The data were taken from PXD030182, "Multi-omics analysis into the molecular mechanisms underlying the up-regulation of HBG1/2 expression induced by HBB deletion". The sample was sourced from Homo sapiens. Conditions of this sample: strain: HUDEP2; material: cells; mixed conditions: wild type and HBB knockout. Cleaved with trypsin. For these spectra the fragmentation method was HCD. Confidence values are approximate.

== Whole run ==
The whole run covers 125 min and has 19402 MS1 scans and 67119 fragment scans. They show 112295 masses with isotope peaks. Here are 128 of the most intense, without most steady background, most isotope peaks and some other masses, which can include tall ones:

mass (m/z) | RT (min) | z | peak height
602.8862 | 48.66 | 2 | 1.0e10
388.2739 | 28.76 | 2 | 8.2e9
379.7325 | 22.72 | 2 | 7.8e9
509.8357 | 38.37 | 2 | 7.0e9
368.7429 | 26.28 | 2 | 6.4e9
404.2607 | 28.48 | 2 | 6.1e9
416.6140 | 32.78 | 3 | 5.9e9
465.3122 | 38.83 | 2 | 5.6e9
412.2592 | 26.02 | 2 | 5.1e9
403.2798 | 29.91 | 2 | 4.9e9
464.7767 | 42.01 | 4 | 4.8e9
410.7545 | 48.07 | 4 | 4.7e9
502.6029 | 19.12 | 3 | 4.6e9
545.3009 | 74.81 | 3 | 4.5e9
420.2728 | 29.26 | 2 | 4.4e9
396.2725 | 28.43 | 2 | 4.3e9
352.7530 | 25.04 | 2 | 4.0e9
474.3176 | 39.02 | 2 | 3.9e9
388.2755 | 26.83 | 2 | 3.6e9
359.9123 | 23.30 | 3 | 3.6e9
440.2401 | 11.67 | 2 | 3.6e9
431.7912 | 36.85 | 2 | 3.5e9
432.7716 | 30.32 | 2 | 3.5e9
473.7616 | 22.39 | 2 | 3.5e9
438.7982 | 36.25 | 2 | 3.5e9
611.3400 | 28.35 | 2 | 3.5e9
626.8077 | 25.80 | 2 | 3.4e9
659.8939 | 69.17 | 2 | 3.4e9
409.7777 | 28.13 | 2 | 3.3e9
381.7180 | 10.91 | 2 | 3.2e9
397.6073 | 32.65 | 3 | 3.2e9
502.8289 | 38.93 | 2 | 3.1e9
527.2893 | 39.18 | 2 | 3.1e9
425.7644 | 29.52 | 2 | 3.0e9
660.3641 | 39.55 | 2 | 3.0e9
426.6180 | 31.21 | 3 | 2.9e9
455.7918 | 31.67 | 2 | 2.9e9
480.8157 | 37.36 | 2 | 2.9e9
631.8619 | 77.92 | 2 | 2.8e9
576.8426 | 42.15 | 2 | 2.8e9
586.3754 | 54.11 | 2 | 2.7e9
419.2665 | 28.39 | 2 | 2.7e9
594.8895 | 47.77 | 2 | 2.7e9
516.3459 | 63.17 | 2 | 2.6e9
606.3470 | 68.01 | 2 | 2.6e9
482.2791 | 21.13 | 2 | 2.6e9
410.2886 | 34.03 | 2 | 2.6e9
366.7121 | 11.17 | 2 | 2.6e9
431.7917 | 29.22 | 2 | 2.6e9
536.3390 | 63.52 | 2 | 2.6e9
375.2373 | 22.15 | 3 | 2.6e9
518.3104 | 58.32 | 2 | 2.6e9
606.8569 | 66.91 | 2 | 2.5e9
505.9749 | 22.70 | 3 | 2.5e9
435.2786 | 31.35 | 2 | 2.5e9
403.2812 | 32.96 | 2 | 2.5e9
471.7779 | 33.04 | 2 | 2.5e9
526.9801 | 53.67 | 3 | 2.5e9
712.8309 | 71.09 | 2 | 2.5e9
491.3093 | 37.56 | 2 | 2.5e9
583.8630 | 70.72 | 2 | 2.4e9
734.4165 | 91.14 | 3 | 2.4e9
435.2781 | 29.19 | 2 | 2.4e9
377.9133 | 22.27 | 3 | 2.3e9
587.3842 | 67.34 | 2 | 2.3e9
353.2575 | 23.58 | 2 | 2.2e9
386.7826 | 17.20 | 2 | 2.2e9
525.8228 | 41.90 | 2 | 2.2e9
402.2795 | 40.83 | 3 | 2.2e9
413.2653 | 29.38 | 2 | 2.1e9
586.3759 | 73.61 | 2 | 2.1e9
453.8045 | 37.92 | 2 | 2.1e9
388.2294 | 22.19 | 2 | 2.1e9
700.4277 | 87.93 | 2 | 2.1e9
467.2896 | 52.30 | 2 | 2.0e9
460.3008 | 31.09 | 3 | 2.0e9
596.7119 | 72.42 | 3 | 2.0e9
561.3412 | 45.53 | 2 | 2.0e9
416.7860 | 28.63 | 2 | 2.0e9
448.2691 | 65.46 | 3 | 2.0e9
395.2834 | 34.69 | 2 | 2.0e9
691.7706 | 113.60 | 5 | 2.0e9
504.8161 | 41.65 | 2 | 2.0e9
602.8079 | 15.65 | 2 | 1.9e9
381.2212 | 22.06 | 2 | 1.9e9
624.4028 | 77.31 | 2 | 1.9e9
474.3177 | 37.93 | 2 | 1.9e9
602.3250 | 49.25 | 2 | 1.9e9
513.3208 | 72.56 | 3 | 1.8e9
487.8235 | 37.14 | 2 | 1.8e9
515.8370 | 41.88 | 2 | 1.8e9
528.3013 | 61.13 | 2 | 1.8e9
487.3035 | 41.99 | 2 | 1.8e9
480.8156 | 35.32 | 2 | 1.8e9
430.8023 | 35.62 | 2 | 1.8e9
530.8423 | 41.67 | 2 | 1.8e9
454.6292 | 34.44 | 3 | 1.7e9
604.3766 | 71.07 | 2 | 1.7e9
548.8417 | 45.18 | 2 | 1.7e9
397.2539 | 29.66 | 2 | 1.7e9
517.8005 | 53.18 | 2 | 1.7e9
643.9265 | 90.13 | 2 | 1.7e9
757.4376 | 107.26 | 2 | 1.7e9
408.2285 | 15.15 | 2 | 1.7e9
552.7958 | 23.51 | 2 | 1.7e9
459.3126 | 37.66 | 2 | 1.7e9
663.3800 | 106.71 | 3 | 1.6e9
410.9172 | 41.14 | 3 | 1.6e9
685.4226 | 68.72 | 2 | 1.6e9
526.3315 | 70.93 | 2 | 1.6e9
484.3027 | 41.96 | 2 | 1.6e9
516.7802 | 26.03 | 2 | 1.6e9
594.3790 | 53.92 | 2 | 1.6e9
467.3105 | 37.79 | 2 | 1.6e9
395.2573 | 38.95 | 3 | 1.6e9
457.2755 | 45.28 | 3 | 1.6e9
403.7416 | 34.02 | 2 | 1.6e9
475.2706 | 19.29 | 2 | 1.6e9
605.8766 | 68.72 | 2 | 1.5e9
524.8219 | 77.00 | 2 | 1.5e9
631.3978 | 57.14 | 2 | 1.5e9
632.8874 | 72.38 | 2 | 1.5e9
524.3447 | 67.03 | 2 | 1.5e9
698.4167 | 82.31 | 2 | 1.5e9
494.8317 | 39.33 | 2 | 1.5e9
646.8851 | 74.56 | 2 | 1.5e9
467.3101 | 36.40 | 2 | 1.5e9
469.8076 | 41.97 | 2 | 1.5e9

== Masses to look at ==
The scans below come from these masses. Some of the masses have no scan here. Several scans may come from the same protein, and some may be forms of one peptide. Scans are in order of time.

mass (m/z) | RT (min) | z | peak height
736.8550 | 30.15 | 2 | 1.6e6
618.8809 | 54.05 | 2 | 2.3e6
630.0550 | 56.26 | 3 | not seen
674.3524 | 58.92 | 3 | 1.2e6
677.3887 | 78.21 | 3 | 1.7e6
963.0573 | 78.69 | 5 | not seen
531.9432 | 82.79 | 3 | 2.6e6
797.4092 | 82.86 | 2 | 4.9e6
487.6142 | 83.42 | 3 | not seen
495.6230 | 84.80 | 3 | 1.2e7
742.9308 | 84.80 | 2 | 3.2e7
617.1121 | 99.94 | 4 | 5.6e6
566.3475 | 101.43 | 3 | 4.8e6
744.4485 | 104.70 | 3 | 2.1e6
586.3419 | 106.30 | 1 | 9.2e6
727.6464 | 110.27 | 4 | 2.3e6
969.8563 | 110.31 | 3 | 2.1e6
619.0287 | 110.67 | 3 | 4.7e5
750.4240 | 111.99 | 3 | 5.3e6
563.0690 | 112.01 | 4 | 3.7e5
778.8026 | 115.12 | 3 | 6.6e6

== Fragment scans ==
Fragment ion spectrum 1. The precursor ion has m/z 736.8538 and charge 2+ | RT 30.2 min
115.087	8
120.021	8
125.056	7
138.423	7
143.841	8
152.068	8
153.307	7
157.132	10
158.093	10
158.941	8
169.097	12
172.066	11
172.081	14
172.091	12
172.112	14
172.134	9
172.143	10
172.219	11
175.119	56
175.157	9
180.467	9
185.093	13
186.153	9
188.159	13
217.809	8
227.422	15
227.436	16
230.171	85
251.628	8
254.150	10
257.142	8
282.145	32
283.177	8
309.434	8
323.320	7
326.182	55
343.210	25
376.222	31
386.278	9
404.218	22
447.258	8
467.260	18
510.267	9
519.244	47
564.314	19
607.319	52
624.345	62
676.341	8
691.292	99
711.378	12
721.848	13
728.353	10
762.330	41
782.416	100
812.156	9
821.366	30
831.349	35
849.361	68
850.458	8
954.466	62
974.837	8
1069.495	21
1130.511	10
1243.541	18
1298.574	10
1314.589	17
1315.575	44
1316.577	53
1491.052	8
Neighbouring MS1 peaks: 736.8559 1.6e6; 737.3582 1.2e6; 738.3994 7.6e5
Ranked matches: {"[+229.1629]-C[+71.0371]DGDASPPSPAR": "90%"}
Protein: Histone RNA hairpin-binding protein (SLBP, Q14493)
Peak identities:
- 158.09: y1-NH3
- 169.10: internal-PA
- 175.12: y1
- 185.09: internal-SP
- 230.17: whole tag
- 282.15: internal-SPP
- 326.18: y3-NH3
- 343.21: y3
- 376.22: a1
- 404.22: b1
- 510.27: y5-NH3
- 519.24: b2
- 607.32: y6-NH3
- 624.35: y6
- 691.29: b4
- 711.38: y7
- 762.33: b5
- 782.42: y8
- 821.37: a6
- 831.35: b6-H2O
- 849.36: b6
- 954.47: y10
- 1069.50: y11
- 1130.51: b9

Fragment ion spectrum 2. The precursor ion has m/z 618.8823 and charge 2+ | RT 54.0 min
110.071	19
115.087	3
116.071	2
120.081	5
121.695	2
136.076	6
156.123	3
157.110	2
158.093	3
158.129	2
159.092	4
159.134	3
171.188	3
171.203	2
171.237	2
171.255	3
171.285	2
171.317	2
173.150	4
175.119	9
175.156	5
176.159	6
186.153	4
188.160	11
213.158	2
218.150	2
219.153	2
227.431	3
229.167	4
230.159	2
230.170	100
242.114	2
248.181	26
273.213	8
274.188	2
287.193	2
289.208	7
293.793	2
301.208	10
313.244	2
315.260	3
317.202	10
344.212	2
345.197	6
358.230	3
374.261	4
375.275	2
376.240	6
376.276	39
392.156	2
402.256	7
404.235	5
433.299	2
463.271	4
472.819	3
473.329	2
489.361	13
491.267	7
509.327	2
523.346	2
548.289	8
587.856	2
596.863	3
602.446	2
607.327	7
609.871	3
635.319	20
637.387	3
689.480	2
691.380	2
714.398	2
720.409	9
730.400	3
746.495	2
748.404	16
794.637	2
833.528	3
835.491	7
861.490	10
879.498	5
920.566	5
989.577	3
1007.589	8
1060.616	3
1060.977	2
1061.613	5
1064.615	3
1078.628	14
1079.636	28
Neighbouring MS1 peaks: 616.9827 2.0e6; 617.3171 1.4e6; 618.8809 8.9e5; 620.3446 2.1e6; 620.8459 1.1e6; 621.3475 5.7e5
Ranked matches: {"[TMT6plex]-SSSGSLLK[TMT6plex]": "99%"}
Protein: Intraflagellar transport protein 140 homolog (IFT140, Q96RY7)
Peak identities:
- 230.17: whole tag
- 289.21: a1
- 317.20: b1
- 376.24: a2
- 376.28: y1
- 404.24: b2
- 463.27: a3
- 489.36: y2
- 491.27: b3
- 548.29: b4
- 602.45: y3
- 607.33: a5
- 609.87: p-H2O++
- 635.32: b5
- 689.48: y4
- 720.41: a6
- 730.40: b6-H2O
- 746.50: y5
- 748.40: b6
- 833.53: y6
- 861.49: b7
- 920.57: y7

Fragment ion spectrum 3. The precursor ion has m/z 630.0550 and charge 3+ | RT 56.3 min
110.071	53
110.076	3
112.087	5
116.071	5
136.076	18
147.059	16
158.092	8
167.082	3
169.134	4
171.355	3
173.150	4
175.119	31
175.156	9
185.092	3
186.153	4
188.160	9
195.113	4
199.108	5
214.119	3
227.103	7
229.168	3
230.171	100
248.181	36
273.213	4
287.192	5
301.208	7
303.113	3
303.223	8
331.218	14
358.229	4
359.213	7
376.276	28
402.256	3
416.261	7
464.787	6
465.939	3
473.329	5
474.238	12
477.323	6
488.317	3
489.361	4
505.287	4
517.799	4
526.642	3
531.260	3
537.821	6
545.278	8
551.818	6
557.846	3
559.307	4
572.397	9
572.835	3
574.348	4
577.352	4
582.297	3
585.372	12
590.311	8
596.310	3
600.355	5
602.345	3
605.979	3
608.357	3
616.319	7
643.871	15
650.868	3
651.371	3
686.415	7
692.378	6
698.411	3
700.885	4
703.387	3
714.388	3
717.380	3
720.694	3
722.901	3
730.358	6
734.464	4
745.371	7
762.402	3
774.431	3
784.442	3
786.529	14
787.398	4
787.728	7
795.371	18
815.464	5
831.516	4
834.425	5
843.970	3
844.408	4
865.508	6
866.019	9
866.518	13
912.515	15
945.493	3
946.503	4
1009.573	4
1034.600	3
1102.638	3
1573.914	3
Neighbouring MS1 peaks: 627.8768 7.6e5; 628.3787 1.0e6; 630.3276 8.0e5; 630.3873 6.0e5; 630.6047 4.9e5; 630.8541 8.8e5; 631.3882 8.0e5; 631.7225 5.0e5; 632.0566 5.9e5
Ranked matches: {"[TMT6plex]-AGGNSEK[TMT6plex]PTVLK[TMT6plex]": "90%"}
Protein: Solute carrier family 45 member 4 (SLC45A4, Q5BKX6)
Peak identities:
- 230.17: whole tag
- 273.21: a1
- 301.21: b1
- 358.23: b2
- 376.28: y1
- 489.36: y2
- 551.82: b7++
- 572.40: y6++
- 616.32: b5
- 650.87: b9++
- 651.37: b9++ isotope
- 717.38: a6
- 745.37: b6
- 786.53: y5
- 1102.64: b7

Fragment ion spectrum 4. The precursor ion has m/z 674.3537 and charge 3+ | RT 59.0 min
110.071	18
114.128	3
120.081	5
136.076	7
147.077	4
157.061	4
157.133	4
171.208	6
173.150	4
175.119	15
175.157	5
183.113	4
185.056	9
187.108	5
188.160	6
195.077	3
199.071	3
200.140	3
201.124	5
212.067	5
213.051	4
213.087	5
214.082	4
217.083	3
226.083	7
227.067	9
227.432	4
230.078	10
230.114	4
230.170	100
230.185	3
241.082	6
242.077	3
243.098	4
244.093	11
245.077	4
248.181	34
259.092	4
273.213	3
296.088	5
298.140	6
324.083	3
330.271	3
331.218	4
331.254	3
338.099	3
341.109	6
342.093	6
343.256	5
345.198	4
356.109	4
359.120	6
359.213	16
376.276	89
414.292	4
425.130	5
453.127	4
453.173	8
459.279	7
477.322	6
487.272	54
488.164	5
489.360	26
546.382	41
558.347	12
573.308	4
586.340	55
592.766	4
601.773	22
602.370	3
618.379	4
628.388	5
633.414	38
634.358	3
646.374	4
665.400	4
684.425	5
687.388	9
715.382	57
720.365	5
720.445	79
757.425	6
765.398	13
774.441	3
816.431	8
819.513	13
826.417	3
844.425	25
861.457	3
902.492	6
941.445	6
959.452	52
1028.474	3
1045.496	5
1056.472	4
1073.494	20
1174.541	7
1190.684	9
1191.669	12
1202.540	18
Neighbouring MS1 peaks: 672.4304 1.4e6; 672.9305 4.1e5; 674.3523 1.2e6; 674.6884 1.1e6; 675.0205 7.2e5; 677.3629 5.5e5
Ranked matches: {"[TMT6plex]-EQVEEDNEVSSGLK[TMT6plex]": "99%"}
Protein: Golgin subfamily B member 1 (GOLGB1, Q14789)
Peak identities:
- 187.11: internal-VS
- 217.08: internal-ED-CO
- 226.08: internal-NE-H2O
- 227.07: internal-ED-H2O
- 230.08: internal-DN
- 230.17: whole tag
- 241.08: internal-EE-H2O
- 244.09: internal-NE
- 245.08: internal-ED
- 259.09: internal-EE
- 331.22: a1
- 341.11: internal-EDN-H2O
- 359.12: internal-EDN
- 359.21: b1
- 376.28: y1
- 459.28: a2
- 487.27: b2
- 488.16: internal-EEDN
- 489.36: y2
- 546.38: y3
- 558.35: a3
- 586.34: b3
- 633.41: y4
- 687.39: a4
- 715.38: b4
- 720.45: y5
- 816.43: a5
- 819.51: y6
- 826.42: b5-H2O
- 844.43: b5
- 941.45: b6-H2O
- 959.45: b6
- 1045.50: a7
- 1056.47: b7-NH3
- 1073.49: b7
- 1174.54: a8
- 1202.54: b8

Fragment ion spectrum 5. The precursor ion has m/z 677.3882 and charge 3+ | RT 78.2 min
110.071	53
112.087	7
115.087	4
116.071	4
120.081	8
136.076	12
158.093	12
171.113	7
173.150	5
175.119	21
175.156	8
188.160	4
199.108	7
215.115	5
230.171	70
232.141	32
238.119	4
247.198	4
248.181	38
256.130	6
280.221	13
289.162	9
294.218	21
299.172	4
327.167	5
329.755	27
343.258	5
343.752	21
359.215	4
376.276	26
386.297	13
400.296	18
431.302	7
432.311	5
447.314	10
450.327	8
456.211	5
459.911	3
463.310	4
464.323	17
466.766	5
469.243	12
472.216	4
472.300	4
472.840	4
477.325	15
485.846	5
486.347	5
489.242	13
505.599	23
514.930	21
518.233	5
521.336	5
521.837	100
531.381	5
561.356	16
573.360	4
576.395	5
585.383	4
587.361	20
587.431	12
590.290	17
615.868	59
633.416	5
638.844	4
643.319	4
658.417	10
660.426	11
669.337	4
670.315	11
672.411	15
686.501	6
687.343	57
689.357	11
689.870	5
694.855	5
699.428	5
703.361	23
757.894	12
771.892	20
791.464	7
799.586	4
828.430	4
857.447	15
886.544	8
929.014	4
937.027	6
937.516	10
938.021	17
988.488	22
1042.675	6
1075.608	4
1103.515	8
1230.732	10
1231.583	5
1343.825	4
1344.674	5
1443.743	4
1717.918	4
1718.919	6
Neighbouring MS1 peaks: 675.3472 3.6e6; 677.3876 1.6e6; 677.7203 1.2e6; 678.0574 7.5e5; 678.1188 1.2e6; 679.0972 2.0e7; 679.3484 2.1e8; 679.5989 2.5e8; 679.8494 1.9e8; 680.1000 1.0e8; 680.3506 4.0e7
Ranked matches: {"[TMT6plex]-K[TMT6plex]VLQDMGLPTGAEGR": "99%"}
Protein: Interleukin enhancer-binding factor 3 (ILF3, Q12906)
Peak identities:
- 112.09: immonium R-NH3
- 158.09: y1-NH3
- 171.11: internal-GL
- 175.12: y1
- 199.11: internal-PT
- 215.12: y2-NH3
- 230.17: whole tag
- 232.14: y2
- 238.12: internal-PTG-H2O
- 256.13: internal-PTG
- 294.22: b1++
- 327.17: internal-PTGA
- 343.75: b2++
- 400.30: b3++
- 456.21: internal-PTGAE
- 464.32: b4++
- 472.22: y5-NH3
- 489.24: y5
- 521.84: b5++
- 587.36: b6++
- 587.43: b1
- 590.29: y6
- 615.87: b7++
- 669.34: y7-H2O
- 670.32: y7-NH3
- 672.41: b8++
- 686.50: b2
- 687.34: y7
- 791.46: b11-NH3++
- 799.59: b3
- 857.45: y9
- 988.49: y10
- 1042.68: b5
- 1103.52: y11
- 1230.73: b7
- 1231.58: y12
- 1343.83: b8
- 1344.67: y13
- 1443.74: y14

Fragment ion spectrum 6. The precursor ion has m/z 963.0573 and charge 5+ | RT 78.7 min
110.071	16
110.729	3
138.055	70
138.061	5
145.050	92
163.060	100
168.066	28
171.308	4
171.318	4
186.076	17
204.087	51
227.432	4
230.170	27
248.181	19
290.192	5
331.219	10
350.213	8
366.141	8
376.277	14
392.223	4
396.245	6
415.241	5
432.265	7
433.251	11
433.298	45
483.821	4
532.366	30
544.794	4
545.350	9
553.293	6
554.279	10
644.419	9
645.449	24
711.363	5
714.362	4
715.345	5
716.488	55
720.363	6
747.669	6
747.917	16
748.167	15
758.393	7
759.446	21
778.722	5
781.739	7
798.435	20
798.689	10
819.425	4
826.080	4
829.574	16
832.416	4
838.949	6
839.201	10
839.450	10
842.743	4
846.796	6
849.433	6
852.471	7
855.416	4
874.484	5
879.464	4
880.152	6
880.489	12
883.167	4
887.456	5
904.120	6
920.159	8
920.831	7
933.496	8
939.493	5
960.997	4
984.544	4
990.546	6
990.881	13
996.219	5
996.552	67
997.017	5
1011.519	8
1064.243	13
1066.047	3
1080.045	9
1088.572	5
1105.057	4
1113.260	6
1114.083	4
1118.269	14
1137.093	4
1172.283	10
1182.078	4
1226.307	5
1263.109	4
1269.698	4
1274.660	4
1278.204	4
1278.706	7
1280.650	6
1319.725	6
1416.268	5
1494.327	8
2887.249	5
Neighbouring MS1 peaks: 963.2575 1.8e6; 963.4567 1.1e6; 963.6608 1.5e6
Ranked matches: none found

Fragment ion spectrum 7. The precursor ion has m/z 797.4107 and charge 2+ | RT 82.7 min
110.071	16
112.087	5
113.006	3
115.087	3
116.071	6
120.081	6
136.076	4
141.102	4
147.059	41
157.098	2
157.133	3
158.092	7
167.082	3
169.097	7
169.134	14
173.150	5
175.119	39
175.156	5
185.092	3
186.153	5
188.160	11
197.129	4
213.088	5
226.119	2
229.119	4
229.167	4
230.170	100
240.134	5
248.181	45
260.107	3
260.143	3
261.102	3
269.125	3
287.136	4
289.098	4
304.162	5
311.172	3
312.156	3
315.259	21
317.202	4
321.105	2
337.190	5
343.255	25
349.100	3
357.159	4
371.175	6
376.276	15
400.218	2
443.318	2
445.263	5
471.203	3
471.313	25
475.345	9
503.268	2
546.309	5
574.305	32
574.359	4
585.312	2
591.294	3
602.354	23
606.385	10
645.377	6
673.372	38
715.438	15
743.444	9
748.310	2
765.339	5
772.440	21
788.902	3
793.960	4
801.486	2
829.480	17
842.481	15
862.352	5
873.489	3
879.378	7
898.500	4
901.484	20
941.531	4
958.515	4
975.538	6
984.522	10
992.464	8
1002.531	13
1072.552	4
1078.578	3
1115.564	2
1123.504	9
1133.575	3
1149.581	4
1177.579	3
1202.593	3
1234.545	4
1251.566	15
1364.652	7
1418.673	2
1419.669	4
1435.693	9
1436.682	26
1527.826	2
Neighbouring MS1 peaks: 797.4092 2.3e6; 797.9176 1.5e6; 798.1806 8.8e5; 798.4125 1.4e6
Ranked matches: {"[+229.1629]-LQMLNC[+71.0371]C[+71.0371]IER": "90%"}
Protein: Rab3 GTPase-activating protein catalytic subunit (RAB3GAP1, Q15042)
Peak identities:
- 112.09: immonium R-NH3
- 158.09: y1-NH3
- 175.12: y1
- 230.17: whole tag
- 287.14: y2-NH3
- 304.16: y2
- 315.26: a1
- 343.26: b1
- 400.22: y3-NH3
- 443.32: a2
- 471.31: b2
- 574.36: a3
- 591.29: y4
- 602.35: b3
- 715.44: b4
- 748.31: y5-NH3
- 765.34: y5
- 788.90: p-NH3++
- 801.49: a5
- 829.48: b5
- 862.35: y6-NH3
- 879.38: y6
- 992.46: y7
- 1123.50: y8
- 1149.58: a7
- 1177.58: b7
- 1234.55: y9-NH3
- 1251.57: y9

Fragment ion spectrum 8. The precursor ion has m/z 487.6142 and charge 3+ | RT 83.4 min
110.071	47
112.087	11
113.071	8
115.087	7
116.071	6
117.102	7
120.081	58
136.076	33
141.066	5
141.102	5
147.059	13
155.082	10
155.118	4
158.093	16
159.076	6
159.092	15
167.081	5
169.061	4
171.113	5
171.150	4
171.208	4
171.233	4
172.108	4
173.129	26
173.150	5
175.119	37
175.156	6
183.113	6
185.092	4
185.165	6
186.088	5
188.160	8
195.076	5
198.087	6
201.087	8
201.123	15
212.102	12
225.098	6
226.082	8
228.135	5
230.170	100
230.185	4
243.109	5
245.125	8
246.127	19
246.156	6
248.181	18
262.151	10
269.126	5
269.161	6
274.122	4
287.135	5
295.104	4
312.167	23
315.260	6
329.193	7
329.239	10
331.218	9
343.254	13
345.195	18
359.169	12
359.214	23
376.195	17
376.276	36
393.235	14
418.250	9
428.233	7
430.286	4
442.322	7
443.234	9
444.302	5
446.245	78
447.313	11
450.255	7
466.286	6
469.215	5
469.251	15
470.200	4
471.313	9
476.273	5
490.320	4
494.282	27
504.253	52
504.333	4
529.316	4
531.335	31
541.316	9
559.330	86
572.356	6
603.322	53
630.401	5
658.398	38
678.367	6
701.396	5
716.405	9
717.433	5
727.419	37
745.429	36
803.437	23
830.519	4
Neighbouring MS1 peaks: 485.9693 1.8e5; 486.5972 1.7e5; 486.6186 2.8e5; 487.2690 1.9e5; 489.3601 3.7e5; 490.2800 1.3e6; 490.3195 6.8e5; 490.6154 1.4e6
Ranked matches: {"[TMT6plex]-ESLVSLVQNSR": "99%"}
Protein: Protein MIS12 homolog (MIS12, Q9H081)
Peak identities:
- 112.09: immonium R-NH3
- 158.09: y1-NH3
- 173.13: internal-SL-CO
- 175.12: y1
- 183.11: internal-SL-H2O
- 201.12: internal-SL
- 228.14: internal-VQ
- 230.17: whole tag
- 243.11: internal-QN
- 245.13: y2-NH3
- 262.15: y2
- 331.22: a1
- 359.17: y3-NH3
- 359.21: b1
- 376.20: y3
- 418.25: a2
- 428.23: b2-H2O
- 446.25: b2
- 504.25: y4
- 531.34: a3
- 541.32: b3-H2O
- 559.33: b3
- 603.32: y5
- 630.40: a4
- 658.40: b4
- 716.41: y6
- 717.43: a5
- 727.42: b5-H2O
- 745.43: b5
- 803.44: y7

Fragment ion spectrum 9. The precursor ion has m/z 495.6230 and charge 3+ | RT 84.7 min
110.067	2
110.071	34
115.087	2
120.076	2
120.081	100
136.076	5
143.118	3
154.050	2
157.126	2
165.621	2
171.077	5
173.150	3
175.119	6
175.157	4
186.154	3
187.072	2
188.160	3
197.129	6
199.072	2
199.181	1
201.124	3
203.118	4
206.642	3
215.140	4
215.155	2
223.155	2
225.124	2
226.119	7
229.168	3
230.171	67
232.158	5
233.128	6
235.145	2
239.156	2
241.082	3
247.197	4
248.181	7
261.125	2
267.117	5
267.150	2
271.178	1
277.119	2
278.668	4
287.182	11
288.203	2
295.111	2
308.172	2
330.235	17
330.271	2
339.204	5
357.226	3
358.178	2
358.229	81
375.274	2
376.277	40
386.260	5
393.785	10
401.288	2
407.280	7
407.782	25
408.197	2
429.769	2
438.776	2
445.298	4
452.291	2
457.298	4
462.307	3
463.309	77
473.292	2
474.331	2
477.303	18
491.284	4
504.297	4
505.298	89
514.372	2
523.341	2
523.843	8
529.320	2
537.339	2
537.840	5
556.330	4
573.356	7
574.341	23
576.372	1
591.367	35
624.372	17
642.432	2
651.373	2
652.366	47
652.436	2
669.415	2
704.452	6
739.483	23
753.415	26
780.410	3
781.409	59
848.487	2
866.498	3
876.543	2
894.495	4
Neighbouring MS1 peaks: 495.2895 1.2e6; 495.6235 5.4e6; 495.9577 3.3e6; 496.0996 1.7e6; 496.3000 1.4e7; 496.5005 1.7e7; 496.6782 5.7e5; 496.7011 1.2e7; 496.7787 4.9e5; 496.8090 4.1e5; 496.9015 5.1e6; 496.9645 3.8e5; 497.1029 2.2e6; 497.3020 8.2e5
Ranked matches: {"[TMT6plex]-QFFEIQSK[TMT6plex]": "99%"}
Protein: Optineurin (OPTN, Q96CV9)
Peak identities:
- 120.08: immonium F
- 223.16: y2-H2O++
- 230.17: whole tag
- 232.16: y2++
- 277.12: internal-FE
- 287.18: y3-H2O++
- 330.24: a1
- 358.23: b1
- 376.28: y1
- 445.30: y2-H2O
- 463.31: y2
- 477.30: a2
- 505.30: b2
- 573.36: y3-H2O
- 574.34: y3-NH3
- 591.37: y3
- 624.37: a3
- 652.37: b3
- 704.45: y4
- 753.42: a4
- 781.41: b4
- 866.50: a5
- 894.50: b5
Looks chimeric with: [TMT6plex]-QVK[TMT6plex]PYVEEGLHPQIIIR/5 at m/z 496.30, with y1 175.12, y2 288.20, y3 401.29, b2 457.30, y4 514.37, y5 642.43, y6 739.48, y7 876.54

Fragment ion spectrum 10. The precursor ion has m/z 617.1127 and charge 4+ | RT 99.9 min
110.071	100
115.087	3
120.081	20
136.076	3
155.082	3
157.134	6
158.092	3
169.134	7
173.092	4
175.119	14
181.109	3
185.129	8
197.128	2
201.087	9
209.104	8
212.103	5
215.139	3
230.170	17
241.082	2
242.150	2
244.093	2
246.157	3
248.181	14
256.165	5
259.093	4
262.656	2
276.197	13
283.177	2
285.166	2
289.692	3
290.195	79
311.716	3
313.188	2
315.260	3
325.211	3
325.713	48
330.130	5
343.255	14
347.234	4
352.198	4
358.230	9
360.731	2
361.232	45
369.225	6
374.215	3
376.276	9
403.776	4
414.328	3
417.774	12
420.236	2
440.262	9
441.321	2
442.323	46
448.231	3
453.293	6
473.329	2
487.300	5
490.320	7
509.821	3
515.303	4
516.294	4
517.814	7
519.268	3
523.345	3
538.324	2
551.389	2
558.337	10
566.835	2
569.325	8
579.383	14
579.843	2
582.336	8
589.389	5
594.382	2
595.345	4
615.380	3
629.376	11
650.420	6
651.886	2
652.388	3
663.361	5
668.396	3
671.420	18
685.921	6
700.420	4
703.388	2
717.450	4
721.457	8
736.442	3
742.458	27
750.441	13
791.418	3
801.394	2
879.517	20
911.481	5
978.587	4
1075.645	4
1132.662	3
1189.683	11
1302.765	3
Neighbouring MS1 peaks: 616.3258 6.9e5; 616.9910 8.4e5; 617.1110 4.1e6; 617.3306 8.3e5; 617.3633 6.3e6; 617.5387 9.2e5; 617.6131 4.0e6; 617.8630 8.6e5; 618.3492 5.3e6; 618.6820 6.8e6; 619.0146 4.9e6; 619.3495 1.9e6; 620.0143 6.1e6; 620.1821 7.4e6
Ranked matches: {"[TMT6plex]-LVHAALAEELGGPVHALAIQAR": "99%"}
Protein: BolA-like protein 1 (BOLA1, Q9Y3E2)
Peak identities:
- 110.07: immonium H
- 155.08: internal-GP
- 157.13: internal-AL-CO
- 158.09: y1-NH3
- 169.13: internal-PV-CO
- 173.09: internal-AE-CO
- 175.12: y1
- 181.11: internal-HA-CO
- 185.13: internal-AL
- 197.13: internal-PV
- 201.09: internal-AE
- 209.10: internal-HA
- 212.10: internal-GGP
- 230.17: whole tag
- 241.08: internal-EE-H2O
- 242.15: internal-IQ
- 246.16: y2
- 256.17: internal-AAL
- 259.09: internal-EE
- 290.20: b3++
- 313.19: internal-AIQ
- 315.26: a1
- 325.71: b4++
- 330.13: internal-AEE
- 343.26: b1
- 361.23: b5++
- 374.22: y3
- 414.33: a2
- 417.77: b6++
- 440.26: y8++
- 442.32: b2
- 453.29: b7++
- 487.30: y4
- 517.81: b8++
- 538.32: y10++
- 551.39: a3
- 558.34: y5
- 566.84: y11++
- 579.38: b3
- 582.34: b9++
- 595.35: y12++
- 650.42: b4
- 651.89: y13++
- 652.39: y13++ isotope
- 671.42: y6
- 721.46: b5
- 742.46: y7
- 879.52: y8
- 978.59: y9
- 1075.65: y10
- 1132.66: y11
- 1189.68: y12
- 1302.77: y13

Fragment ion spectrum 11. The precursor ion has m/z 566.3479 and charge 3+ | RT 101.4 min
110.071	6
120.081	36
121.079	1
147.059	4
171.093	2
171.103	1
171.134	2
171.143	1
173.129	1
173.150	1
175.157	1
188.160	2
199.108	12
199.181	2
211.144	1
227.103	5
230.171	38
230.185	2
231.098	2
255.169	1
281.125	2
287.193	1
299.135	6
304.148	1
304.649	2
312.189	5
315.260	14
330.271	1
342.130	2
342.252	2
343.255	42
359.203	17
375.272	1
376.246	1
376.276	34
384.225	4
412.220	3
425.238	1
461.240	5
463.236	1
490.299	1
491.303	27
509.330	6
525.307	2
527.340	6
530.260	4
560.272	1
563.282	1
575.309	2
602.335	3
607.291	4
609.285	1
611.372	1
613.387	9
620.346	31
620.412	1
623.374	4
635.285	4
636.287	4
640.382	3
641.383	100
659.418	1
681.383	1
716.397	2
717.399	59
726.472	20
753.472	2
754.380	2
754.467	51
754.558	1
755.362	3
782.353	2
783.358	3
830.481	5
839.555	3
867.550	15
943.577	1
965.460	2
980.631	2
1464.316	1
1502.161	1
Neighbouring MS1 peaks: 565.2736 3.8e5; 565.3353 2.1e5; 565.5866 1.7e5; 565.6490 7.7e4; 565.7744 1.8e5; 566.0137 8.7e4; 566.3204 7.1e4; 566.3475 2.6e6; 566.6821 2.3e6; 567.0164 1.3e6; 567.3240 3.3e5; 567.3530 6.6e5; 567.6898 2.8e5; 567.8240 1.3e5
Ranked matches: {"[TMT6plex]-IPSNILLPEDK[TMT6plex]": "99%"}
Protein: Protein MIS12 homolog (MIS12, Q9H081)
Peak identities:
- 199.11: internal-PE-CO
- 211.14: internal-LP
- 227.10: internal-PE
- 230.17: whole tag
- 281.13: internal-PSN-H2O
- 299.14: internal-PSN
- 315.26: a1
- 342.13: internal-PED
- 343.26: b1
- 359.20: y4++
- 376.28: y1
- 412.22: internal-PSNI
- 491.30: y2
- 509.33: b3-H2O
- 525.31: internal-PSNIL
- 527.34: b3
- 602.34: y3-H2O
- 613.39: a4
- 620.35: y3
- 623.37: b4-H2O
- 641.38: b4
- 717.40: y4
- 726.47: a5
- 754.47: b5
- 830.48: y5
- 839.56: a6
- 867.55: b6
- 980.63: b7

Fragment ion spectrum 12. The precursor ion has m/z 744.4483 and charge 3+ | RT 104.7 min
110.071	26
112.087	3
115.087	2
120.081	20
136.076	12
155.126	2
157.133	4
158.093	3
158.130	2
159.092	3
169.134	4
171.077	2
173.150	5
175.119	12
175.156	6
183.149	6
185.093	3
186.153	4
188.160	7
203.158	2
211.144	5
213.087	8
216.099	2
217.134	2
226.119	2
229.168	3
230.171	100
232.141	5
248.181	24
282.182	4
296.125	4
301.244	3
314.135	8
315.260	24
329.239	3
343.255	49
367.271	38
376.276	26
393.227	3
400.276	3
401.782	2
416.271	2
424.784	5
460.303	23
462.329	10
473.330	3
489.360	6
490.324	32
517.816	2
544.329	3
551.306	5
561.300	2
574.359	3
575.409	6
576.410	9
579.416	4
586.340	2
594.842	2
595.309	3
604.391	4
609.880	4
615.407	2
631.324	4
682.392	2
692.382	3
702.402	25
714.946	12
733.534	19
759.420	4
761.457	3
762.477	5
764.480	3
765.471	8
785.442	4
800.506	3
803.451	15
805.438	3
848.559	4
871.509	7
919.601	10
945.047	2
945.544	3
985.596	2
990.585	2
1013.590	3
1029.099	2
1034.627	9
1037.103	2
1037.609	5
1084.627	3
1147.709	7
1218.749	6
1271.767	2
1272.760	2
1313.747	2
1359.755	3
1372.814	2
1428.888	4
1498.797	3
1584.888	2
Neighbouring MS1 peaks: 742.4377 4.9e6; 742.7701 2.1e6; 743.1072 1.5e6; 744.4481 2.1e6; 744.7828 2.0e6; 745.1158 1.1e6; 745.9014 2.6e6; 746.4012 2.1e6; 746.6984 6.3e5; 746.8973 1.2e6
Ranked matches: {"[TMT6plex]-LFPDTPLALDAN[Deamidated]K[TMT6plex]K[TMT6plex]": "99%"}
Protein: Interleukin enhancer-binding factor 3 (ILF3, Q12906)
Peak identities:
- 120.08: immonium F
- 183.15: internal-PL-CO
- 185.09: internal-PD-CO
- 211.14: internal-PL
- 213.09: internal-PD
- 230.17: whole tag
- 282.18: internal-PLA
- 296.13: internal-PDT-H2O
- 314.14: internal-PDT
- 315.26: a1
- 343.26: b1
- 367.27: y2++
- 376.28: y1
- 416.27: y3-NH3++
- 424.78: y3++
- 460.30: y4++
- 462.33: a2
- 490.32: b2
- 517.82: y5++
- 544.33: internal-AN[Deamidated]K[TMT6plex]
- 574.36: y6++
- 595.31: internal-PDTPLA
- 609.88: y7++
- 702.40: b4
- 714.95: y9++
- 733.53: y2
- 765.47: y10++
- 785.44: b5-H2O
- 803.45: b5
- 848.56: y3
- 871.51: y12++
- 919.60: y4
- 945.05: y13++
- 945.54: y13++ isotope
- 985.60: a7
- 1013.59: b7
- 1034.63: y5
- 1084.63: b8
- 1147.71: y6
- 1218.75: y7
- 1428.89: y9
- 1498.80: b12

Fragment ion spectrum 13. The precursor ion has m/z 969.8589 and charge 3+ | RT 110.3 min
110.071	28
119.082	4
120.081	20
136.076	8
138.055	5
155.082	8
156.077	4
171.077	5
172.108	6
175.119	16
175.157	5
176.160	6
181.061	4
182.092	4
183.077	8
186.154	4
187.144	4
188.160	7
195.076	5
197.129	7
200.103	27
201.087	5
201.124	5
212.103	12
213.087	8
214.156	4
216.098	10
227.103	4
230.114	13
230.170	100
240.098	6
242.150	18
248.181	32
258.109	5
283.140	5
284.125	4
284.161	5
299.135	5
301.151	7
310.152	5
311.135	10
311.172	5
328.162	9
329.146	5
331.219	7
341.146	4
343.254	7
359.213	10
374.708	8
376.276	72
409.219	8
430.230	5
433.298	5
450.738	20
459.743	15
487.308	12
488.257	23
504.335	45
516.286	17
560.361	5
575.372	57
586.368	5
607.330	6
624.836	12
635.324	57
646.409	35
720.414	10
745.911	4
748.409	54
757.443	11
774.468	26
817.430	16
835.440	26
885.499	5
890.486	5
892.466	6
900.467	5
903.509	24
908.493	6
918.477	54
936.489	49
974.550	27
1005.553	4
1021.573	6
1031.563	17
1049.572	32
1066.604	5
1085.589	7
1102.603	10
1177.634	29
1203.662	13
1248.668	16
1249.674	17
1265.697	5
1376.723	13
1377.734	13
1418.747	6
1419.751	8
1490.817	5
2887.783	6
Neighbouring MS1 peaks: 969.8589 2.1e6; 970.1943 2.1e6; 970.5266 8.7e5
Ranked matches: {"[TMT6plex]-EEFISTLQAQLSQTQAEQAAQK[TMT6plex]": "99%"}
Protein: a variant or close relative of Golgin subfamily B member 1 (GOLGB1, Q14789)
Peak identities:
- 120.08: immonium F
- 172.11: internal-QA-CO
- 183.08: internal-AE-H2O
- 200.10: internal-QA
- 201.09: internal-AE
- 201.12: internal-IS
- 212.10: internal-QT-H2O
- 214.16: internal-LQ-CO
- 216.10: internal-SQ
- 230.11: internal-QT
- 230.17: whole tag
- 240.10: internal-EQ-H2O
- 242.15: internal-LQ
- 258.11: internal-EQ
- 283.14: internal-TQA-H2O
- 301.15: internal-TQA
- 311.14: internal-QAE-H2O
- 328.16: internal-QAQ
- 329.15: internal-QAE
- 331.22: a1
- 359.21: b1
- 376.28: y1
- 430.23: internal-STLQ
- 487.31: y2-NH3
- 488.26: b2
- 504.34: y2
- 575.37: y3
- 607.33: a3
- 635.32: b3
- 646.41: y4
- 720.41: a4
- 748.41: b4
- 757.44: y5-NH3
- 774.47: y5
- 817.43: b5-H2O
- 835.44: b5
- 885.50: y6-H2O
- 903.51: y6
- 908.49: a6
- 918.48: b6-H2O
- 936.49: b6
- 974.55: y7
- 1021.57: a7
- 1031.56: b7-H2O
- 1049.57: b7
- 1085.59: y8-NH3
- 1102.60: y8
- 1177.63: b8
- 1203.66: y9
- 1248.67: b9
- 1249.67: b9 isotope
- 1376.72: b10
- 1377.73: b10 isotope
- 1418.75: y11
- 1419.75: y11 isotope

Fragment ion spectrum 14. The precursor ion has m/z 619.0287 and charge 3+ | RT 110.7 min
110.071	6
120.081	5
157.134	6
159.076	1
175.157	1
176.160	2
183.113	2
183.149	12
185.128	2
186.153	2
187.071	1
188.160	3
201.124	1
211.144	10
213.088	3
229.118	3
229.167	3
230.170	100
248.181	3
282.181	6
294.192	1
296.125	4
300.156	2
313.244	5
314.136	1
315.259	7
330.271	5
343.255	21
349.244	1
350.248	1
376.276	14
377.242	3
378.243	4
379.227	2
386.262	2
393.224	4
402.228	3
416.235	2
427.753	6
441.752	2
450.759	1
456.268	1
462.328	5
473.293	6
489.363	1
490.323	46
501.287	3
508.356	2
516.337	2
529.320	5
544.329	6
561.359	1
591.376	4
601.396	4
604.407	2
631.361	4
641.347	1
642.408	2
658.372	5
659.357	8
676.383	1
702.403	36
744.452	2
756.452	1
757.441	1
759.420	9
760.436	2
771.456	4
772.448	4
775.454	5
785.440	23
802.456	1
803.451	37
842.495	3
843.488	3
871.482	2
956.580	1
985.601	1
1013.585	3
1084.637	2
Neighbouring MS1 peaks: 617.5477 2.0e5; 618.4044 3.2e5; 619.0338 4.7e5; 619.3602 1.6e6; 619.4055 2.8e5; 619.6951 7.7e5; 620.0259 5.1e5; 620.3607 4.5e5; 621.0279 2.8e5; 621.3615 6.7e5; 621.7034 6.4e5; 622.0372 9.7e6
Compared with scan 12, this peptide measures about 376.26 Da lighter. The peaks in common include scan 12's b1, b2, b4, b5, b7 and y1. Moved by the same mass: that scan's y5 to 658.37 (y4 here), y6 to 771.46 (y5 here), y7 to 842.50 (y6 here).
Ranked matches: {"[TMT6plex]-LFPDTPLALD[Dehydrated]ANK[TMT6plex]": "85%"}
Protein: Interleukin enhancer-binding factor 3 (ILF3, Q12906)
Peak identities:
- 120.08: immonium F
- 157.13: internal-LA-CO
- 183.15: internal-PL-CO
- 185.13: internal-LA
- 211.14: internal-PL
- 213.09: internal-PD
- 230.17: whole tag
- 282.18: internal-PLA
- 296.13: internal-PDT-H2O
- 314.14: internal-PDT
- 315.26: a1
- 343.26: b1
- 376.28: y1
- 462.33: a2
- 473.29: y2-NH3
- 490.32: b2
- 544.33: y3-NH3
- 561.36: y3
- 641.35: y4-NH3
- 658.37: y4
- 702.40: b4
- 771.46: y5
- 775.45: a5
- 785.44: b5-H2O
- 803.45: b5
- 842.50: y6
- 1013.59: b7

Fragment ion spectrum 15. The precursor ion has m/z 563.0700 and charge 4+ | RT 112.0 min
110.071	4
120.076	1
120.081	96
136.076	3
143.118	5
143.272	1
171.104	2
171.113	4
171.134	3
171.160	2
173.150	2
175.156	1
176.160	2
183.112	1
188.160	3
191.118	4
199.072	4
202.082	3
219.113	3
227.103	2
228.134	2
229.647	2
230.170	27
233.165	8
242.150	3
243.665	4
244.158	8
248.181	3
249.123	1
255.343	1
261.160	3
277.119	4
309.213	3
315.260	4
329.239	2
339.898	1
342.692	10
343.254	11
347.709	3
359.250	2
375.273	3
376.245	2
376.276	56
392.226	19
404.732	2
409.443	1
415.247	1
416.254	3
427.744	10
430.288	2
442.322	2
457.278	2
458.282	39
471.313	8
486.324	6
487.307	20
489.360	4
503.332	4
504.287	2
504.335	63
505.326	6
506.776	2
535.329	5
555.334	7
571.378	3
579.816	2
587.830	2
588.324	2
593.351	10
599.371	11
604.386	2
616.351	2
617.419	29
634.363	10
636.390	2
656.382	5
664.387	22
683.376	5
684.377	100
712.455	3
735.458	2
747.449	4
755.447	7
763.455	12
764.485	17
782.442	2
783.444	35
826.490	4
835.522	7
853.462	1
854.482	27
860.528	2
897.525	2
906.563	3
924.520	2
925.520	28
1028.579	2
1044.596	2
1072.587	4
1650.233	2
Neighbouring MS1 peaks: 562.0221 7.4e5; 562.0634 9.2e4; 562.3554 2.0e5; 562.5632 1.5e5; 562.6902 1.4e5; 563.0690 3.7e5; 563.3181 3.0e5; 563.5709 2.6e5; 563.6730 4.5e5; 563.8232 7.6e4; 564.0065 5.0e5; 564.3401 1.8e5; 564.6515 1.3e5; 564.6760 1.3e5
Ranked matches: {"[TMT6plex]-IQQLNSNFSQLLEEK[TMT6plex]": "99%"}
Protein: Golgin subfamily B member 1 (GOLGB1, Q14789)
Peak identities:
- 120.08: immonium F
- 230.17: whole tag
- 244.16: y2-H2O++
- 315.26: a1
- 343.25: b1
- 359.25: y1-NH3
- 376.28: y1
- 471.31: b2
- 487.31: y2-H2O
- 571.38: a3
- 599.37: b3
- 616.35: y3-H2O
- 634.36: y3
- 712.46: b4
- 747.45: y4
- 826.49: b5
- 860.53: y5

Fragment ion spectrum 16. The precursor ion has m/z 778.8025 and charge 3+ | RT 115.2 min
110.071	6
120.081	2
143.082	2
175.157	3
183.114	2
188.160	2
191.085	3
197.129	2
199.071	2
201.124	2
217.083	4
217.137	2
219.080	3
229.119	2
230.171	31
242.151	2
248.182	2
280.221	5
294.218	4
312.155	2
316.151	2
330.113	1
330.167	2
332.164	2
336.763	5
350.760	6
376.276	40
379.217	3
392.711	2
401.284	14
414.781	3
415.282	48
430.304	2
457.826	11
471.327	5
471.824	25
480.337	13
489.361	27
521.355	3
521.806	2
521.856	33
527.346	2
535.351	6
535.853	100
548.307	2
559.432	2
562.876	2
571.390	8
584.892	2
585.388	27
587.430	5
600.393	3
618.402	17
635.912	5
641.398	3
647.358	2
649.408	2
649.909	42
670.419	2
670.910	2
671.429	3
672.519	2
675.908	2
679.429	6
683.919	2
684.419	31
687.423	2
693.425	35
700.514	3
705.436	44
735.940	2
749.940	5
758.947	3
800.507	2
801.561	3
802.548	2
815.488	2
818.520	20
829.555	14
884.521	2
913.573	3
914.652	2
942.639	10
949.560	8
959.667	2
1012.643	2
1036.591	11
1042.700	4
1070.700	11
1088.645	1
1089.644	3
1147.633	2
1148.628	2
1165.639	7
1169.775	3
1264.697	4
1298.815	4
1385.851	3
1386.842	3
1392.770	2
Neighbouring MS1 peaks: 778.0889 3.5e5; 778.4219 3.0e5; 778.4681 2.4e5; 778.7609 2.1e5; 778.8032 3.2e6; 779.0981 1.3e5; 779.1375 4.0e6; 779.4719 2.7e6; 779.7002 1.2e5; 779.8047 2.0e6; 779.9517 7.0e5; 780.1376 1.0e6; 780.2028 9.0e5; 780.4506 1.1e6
Ranked matches: {"[TMT6plex]-K[TMT6plex]LELQVESMLSEIK[TMT6plex]": "99%"}
Protein: Optineurin (OPTN, Q96CV9)
Peak identities:
- 183.11: internal-LS-H2O
- 191.09: internal-SM-CO
- 199.07: internal-ES-H2O
- 201.12: internal-LS
- 217.08: internal-ES
- 219.08: internal-SM
- 229.12: internal-VE
- 230.17: whole tag
- 242.15: internal-LQ
- 294.22: b1++
- 312.16: internal-LSE-H2O
- 316.15: internal-VES
- 330.17: internal-LSE
- 332.16: internal-SML
- 350.76: b2++
- 376.28: y1
- 415.28: b3++
- 471.82: b4++
- 489.36: y2
- 535.85: b5++
- 559.43: a1
- 585.39: b6++
- 587.43: b1
- 600.39: y3-H2O
- 618.40: y3
- 641.40: b7-NH3++
- 649.91: b7++
- 672.52: a2
- 684.42: b8-H2O++
- 687.42: y4-H2O
- 693.43: b8++
- 700.51: b2
- 705.44: y4
- 749.94: b9-H2O++
- 758.95: b9++
- 800.51: y5-H2O
- 801.56: a3
- 815.49: b10++
- 818.52: y5
- 829.56: b3
- 914.65: a4
- 942.64: b4
- 949.56: y6
- 1036.59: y7
- 1042.70: a5
- 1070.70: b5
- 1147.63: y8-H2O
- 1148.63: y8-H2O isotope
- 1165.64: y8
- 1169.78: b6
- 1264.70: y9
- 1298.82: b7
- 1385.85: b8
- 1392.77: y10

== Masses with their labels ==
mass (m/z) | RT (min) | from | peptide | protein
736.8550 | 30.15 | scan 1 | [+229.1629]-C[+71.0371]DGDASPPSPAR | SLBP
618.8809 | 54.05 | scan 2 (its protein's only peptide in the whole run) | [TMT6plex]-SSSGSLLK[TMT6plex] | IFT140 (rests on one peptide)
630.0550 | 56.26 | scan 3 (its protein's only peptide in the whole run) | [TMT6plex]-AGGNSEK[TMT6plex]PTVLK[TMT6plex] | SLC45A4 (rests on one peptide)
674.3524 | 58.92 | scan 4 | [TMT6plex]-EQVEEDNEVSSGLK[TMT6plex] | GOLGB1
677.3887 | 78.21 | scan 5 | [TMT6plex]-K[TMT6plex]VLQDMGLPTGAEGR | ILF3
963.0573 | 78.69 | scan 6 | unknown | -
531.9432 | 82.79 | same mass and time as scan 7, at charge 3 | [+229.1629]-LQMLNC[+71.0371]C[+71.0371]IER | RAB3GAP1
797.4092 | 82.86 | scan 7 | [+229.1629]-LQMLNC[+71.0371]C[+71.0371]IER | RAB3GAP1
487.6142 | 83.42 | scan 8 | [TMT6plex]-ESLVSLVQNSR | MIS12
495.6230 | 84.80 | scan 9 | [TMT6plex]-QFFEIQSK[TMT6plex] | OPTN
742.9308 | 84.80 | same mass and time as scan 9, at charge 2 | [TMT6plex]-QFFEIQSK[TMT6plex] | OPTN
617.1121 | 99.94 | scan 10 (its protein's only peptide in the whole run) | [TMT6plex]-LVHAALAEELGGPVHALAIQAR | BOLA1 (rests on one peptide)
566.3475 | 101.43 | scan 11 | [TMT6plex]-IPSNILLPEDK[TMT6plex] | MIS12
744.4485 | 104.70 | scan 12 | [TMT6plex]-LFPDTPLALDAN[Deamidated]K[TMT6plex]K[TMT6plex] | ILF3
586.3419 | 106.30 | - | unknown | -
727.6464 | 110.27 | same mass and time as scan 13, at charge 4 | [TMT6plex]-EEFISTLQAQLSQTQAEQAAQK[TMT6plex] | a variant or close relative of GOLGB1
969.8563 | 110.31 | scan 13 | [TMT6plex]-EEFISTLQAQLSQTQAEQAAQK[TMT6plex] | a variant or close relative of GOLGB1
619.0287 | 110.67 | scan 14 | [TMT6plex]-LFPDTPLALD[Dehydrated]ANK[TMT6plex] | ILF3
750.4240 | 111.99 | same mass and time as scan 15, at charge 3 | [TMT6plex]-IQQLNSNFSQLLEEK[TMT6plex] | GOLGB1
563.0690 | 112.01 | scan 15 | [TMT6plex]-IQQLNSNFSQLLEEK[TMT6plex] | GOLGB1
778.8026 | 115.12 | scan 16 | [TMT6plex]-K[TMT6plex]LELQVESMLSEIK[TMT6plex] | OPTN

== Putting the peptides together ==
- Scans 4, 13 and 15: 3 peptides of Golgin subfamily B member 1 (GOLGB1, Q14789) or of its close relatives.
- Scans 5, 12 and 14: 3 peptides of Interleukin enhancer-binding factor 3 (ILF3, Q12906). These scans cover residues 460-474 and 588-601 of its 894 residues.
- Scans 8 and 11: 2 peptides of Protein MIS12 homolog (MIS12, Q9H081). These scans cover residues 93-103 and 176-186 of its 205 residues.
- Scans 9 and 16: 2 peptides of Optineurin (OPTN, Q96CV9). These scans cover residues 84-91 and 360-373 of its 577 residues.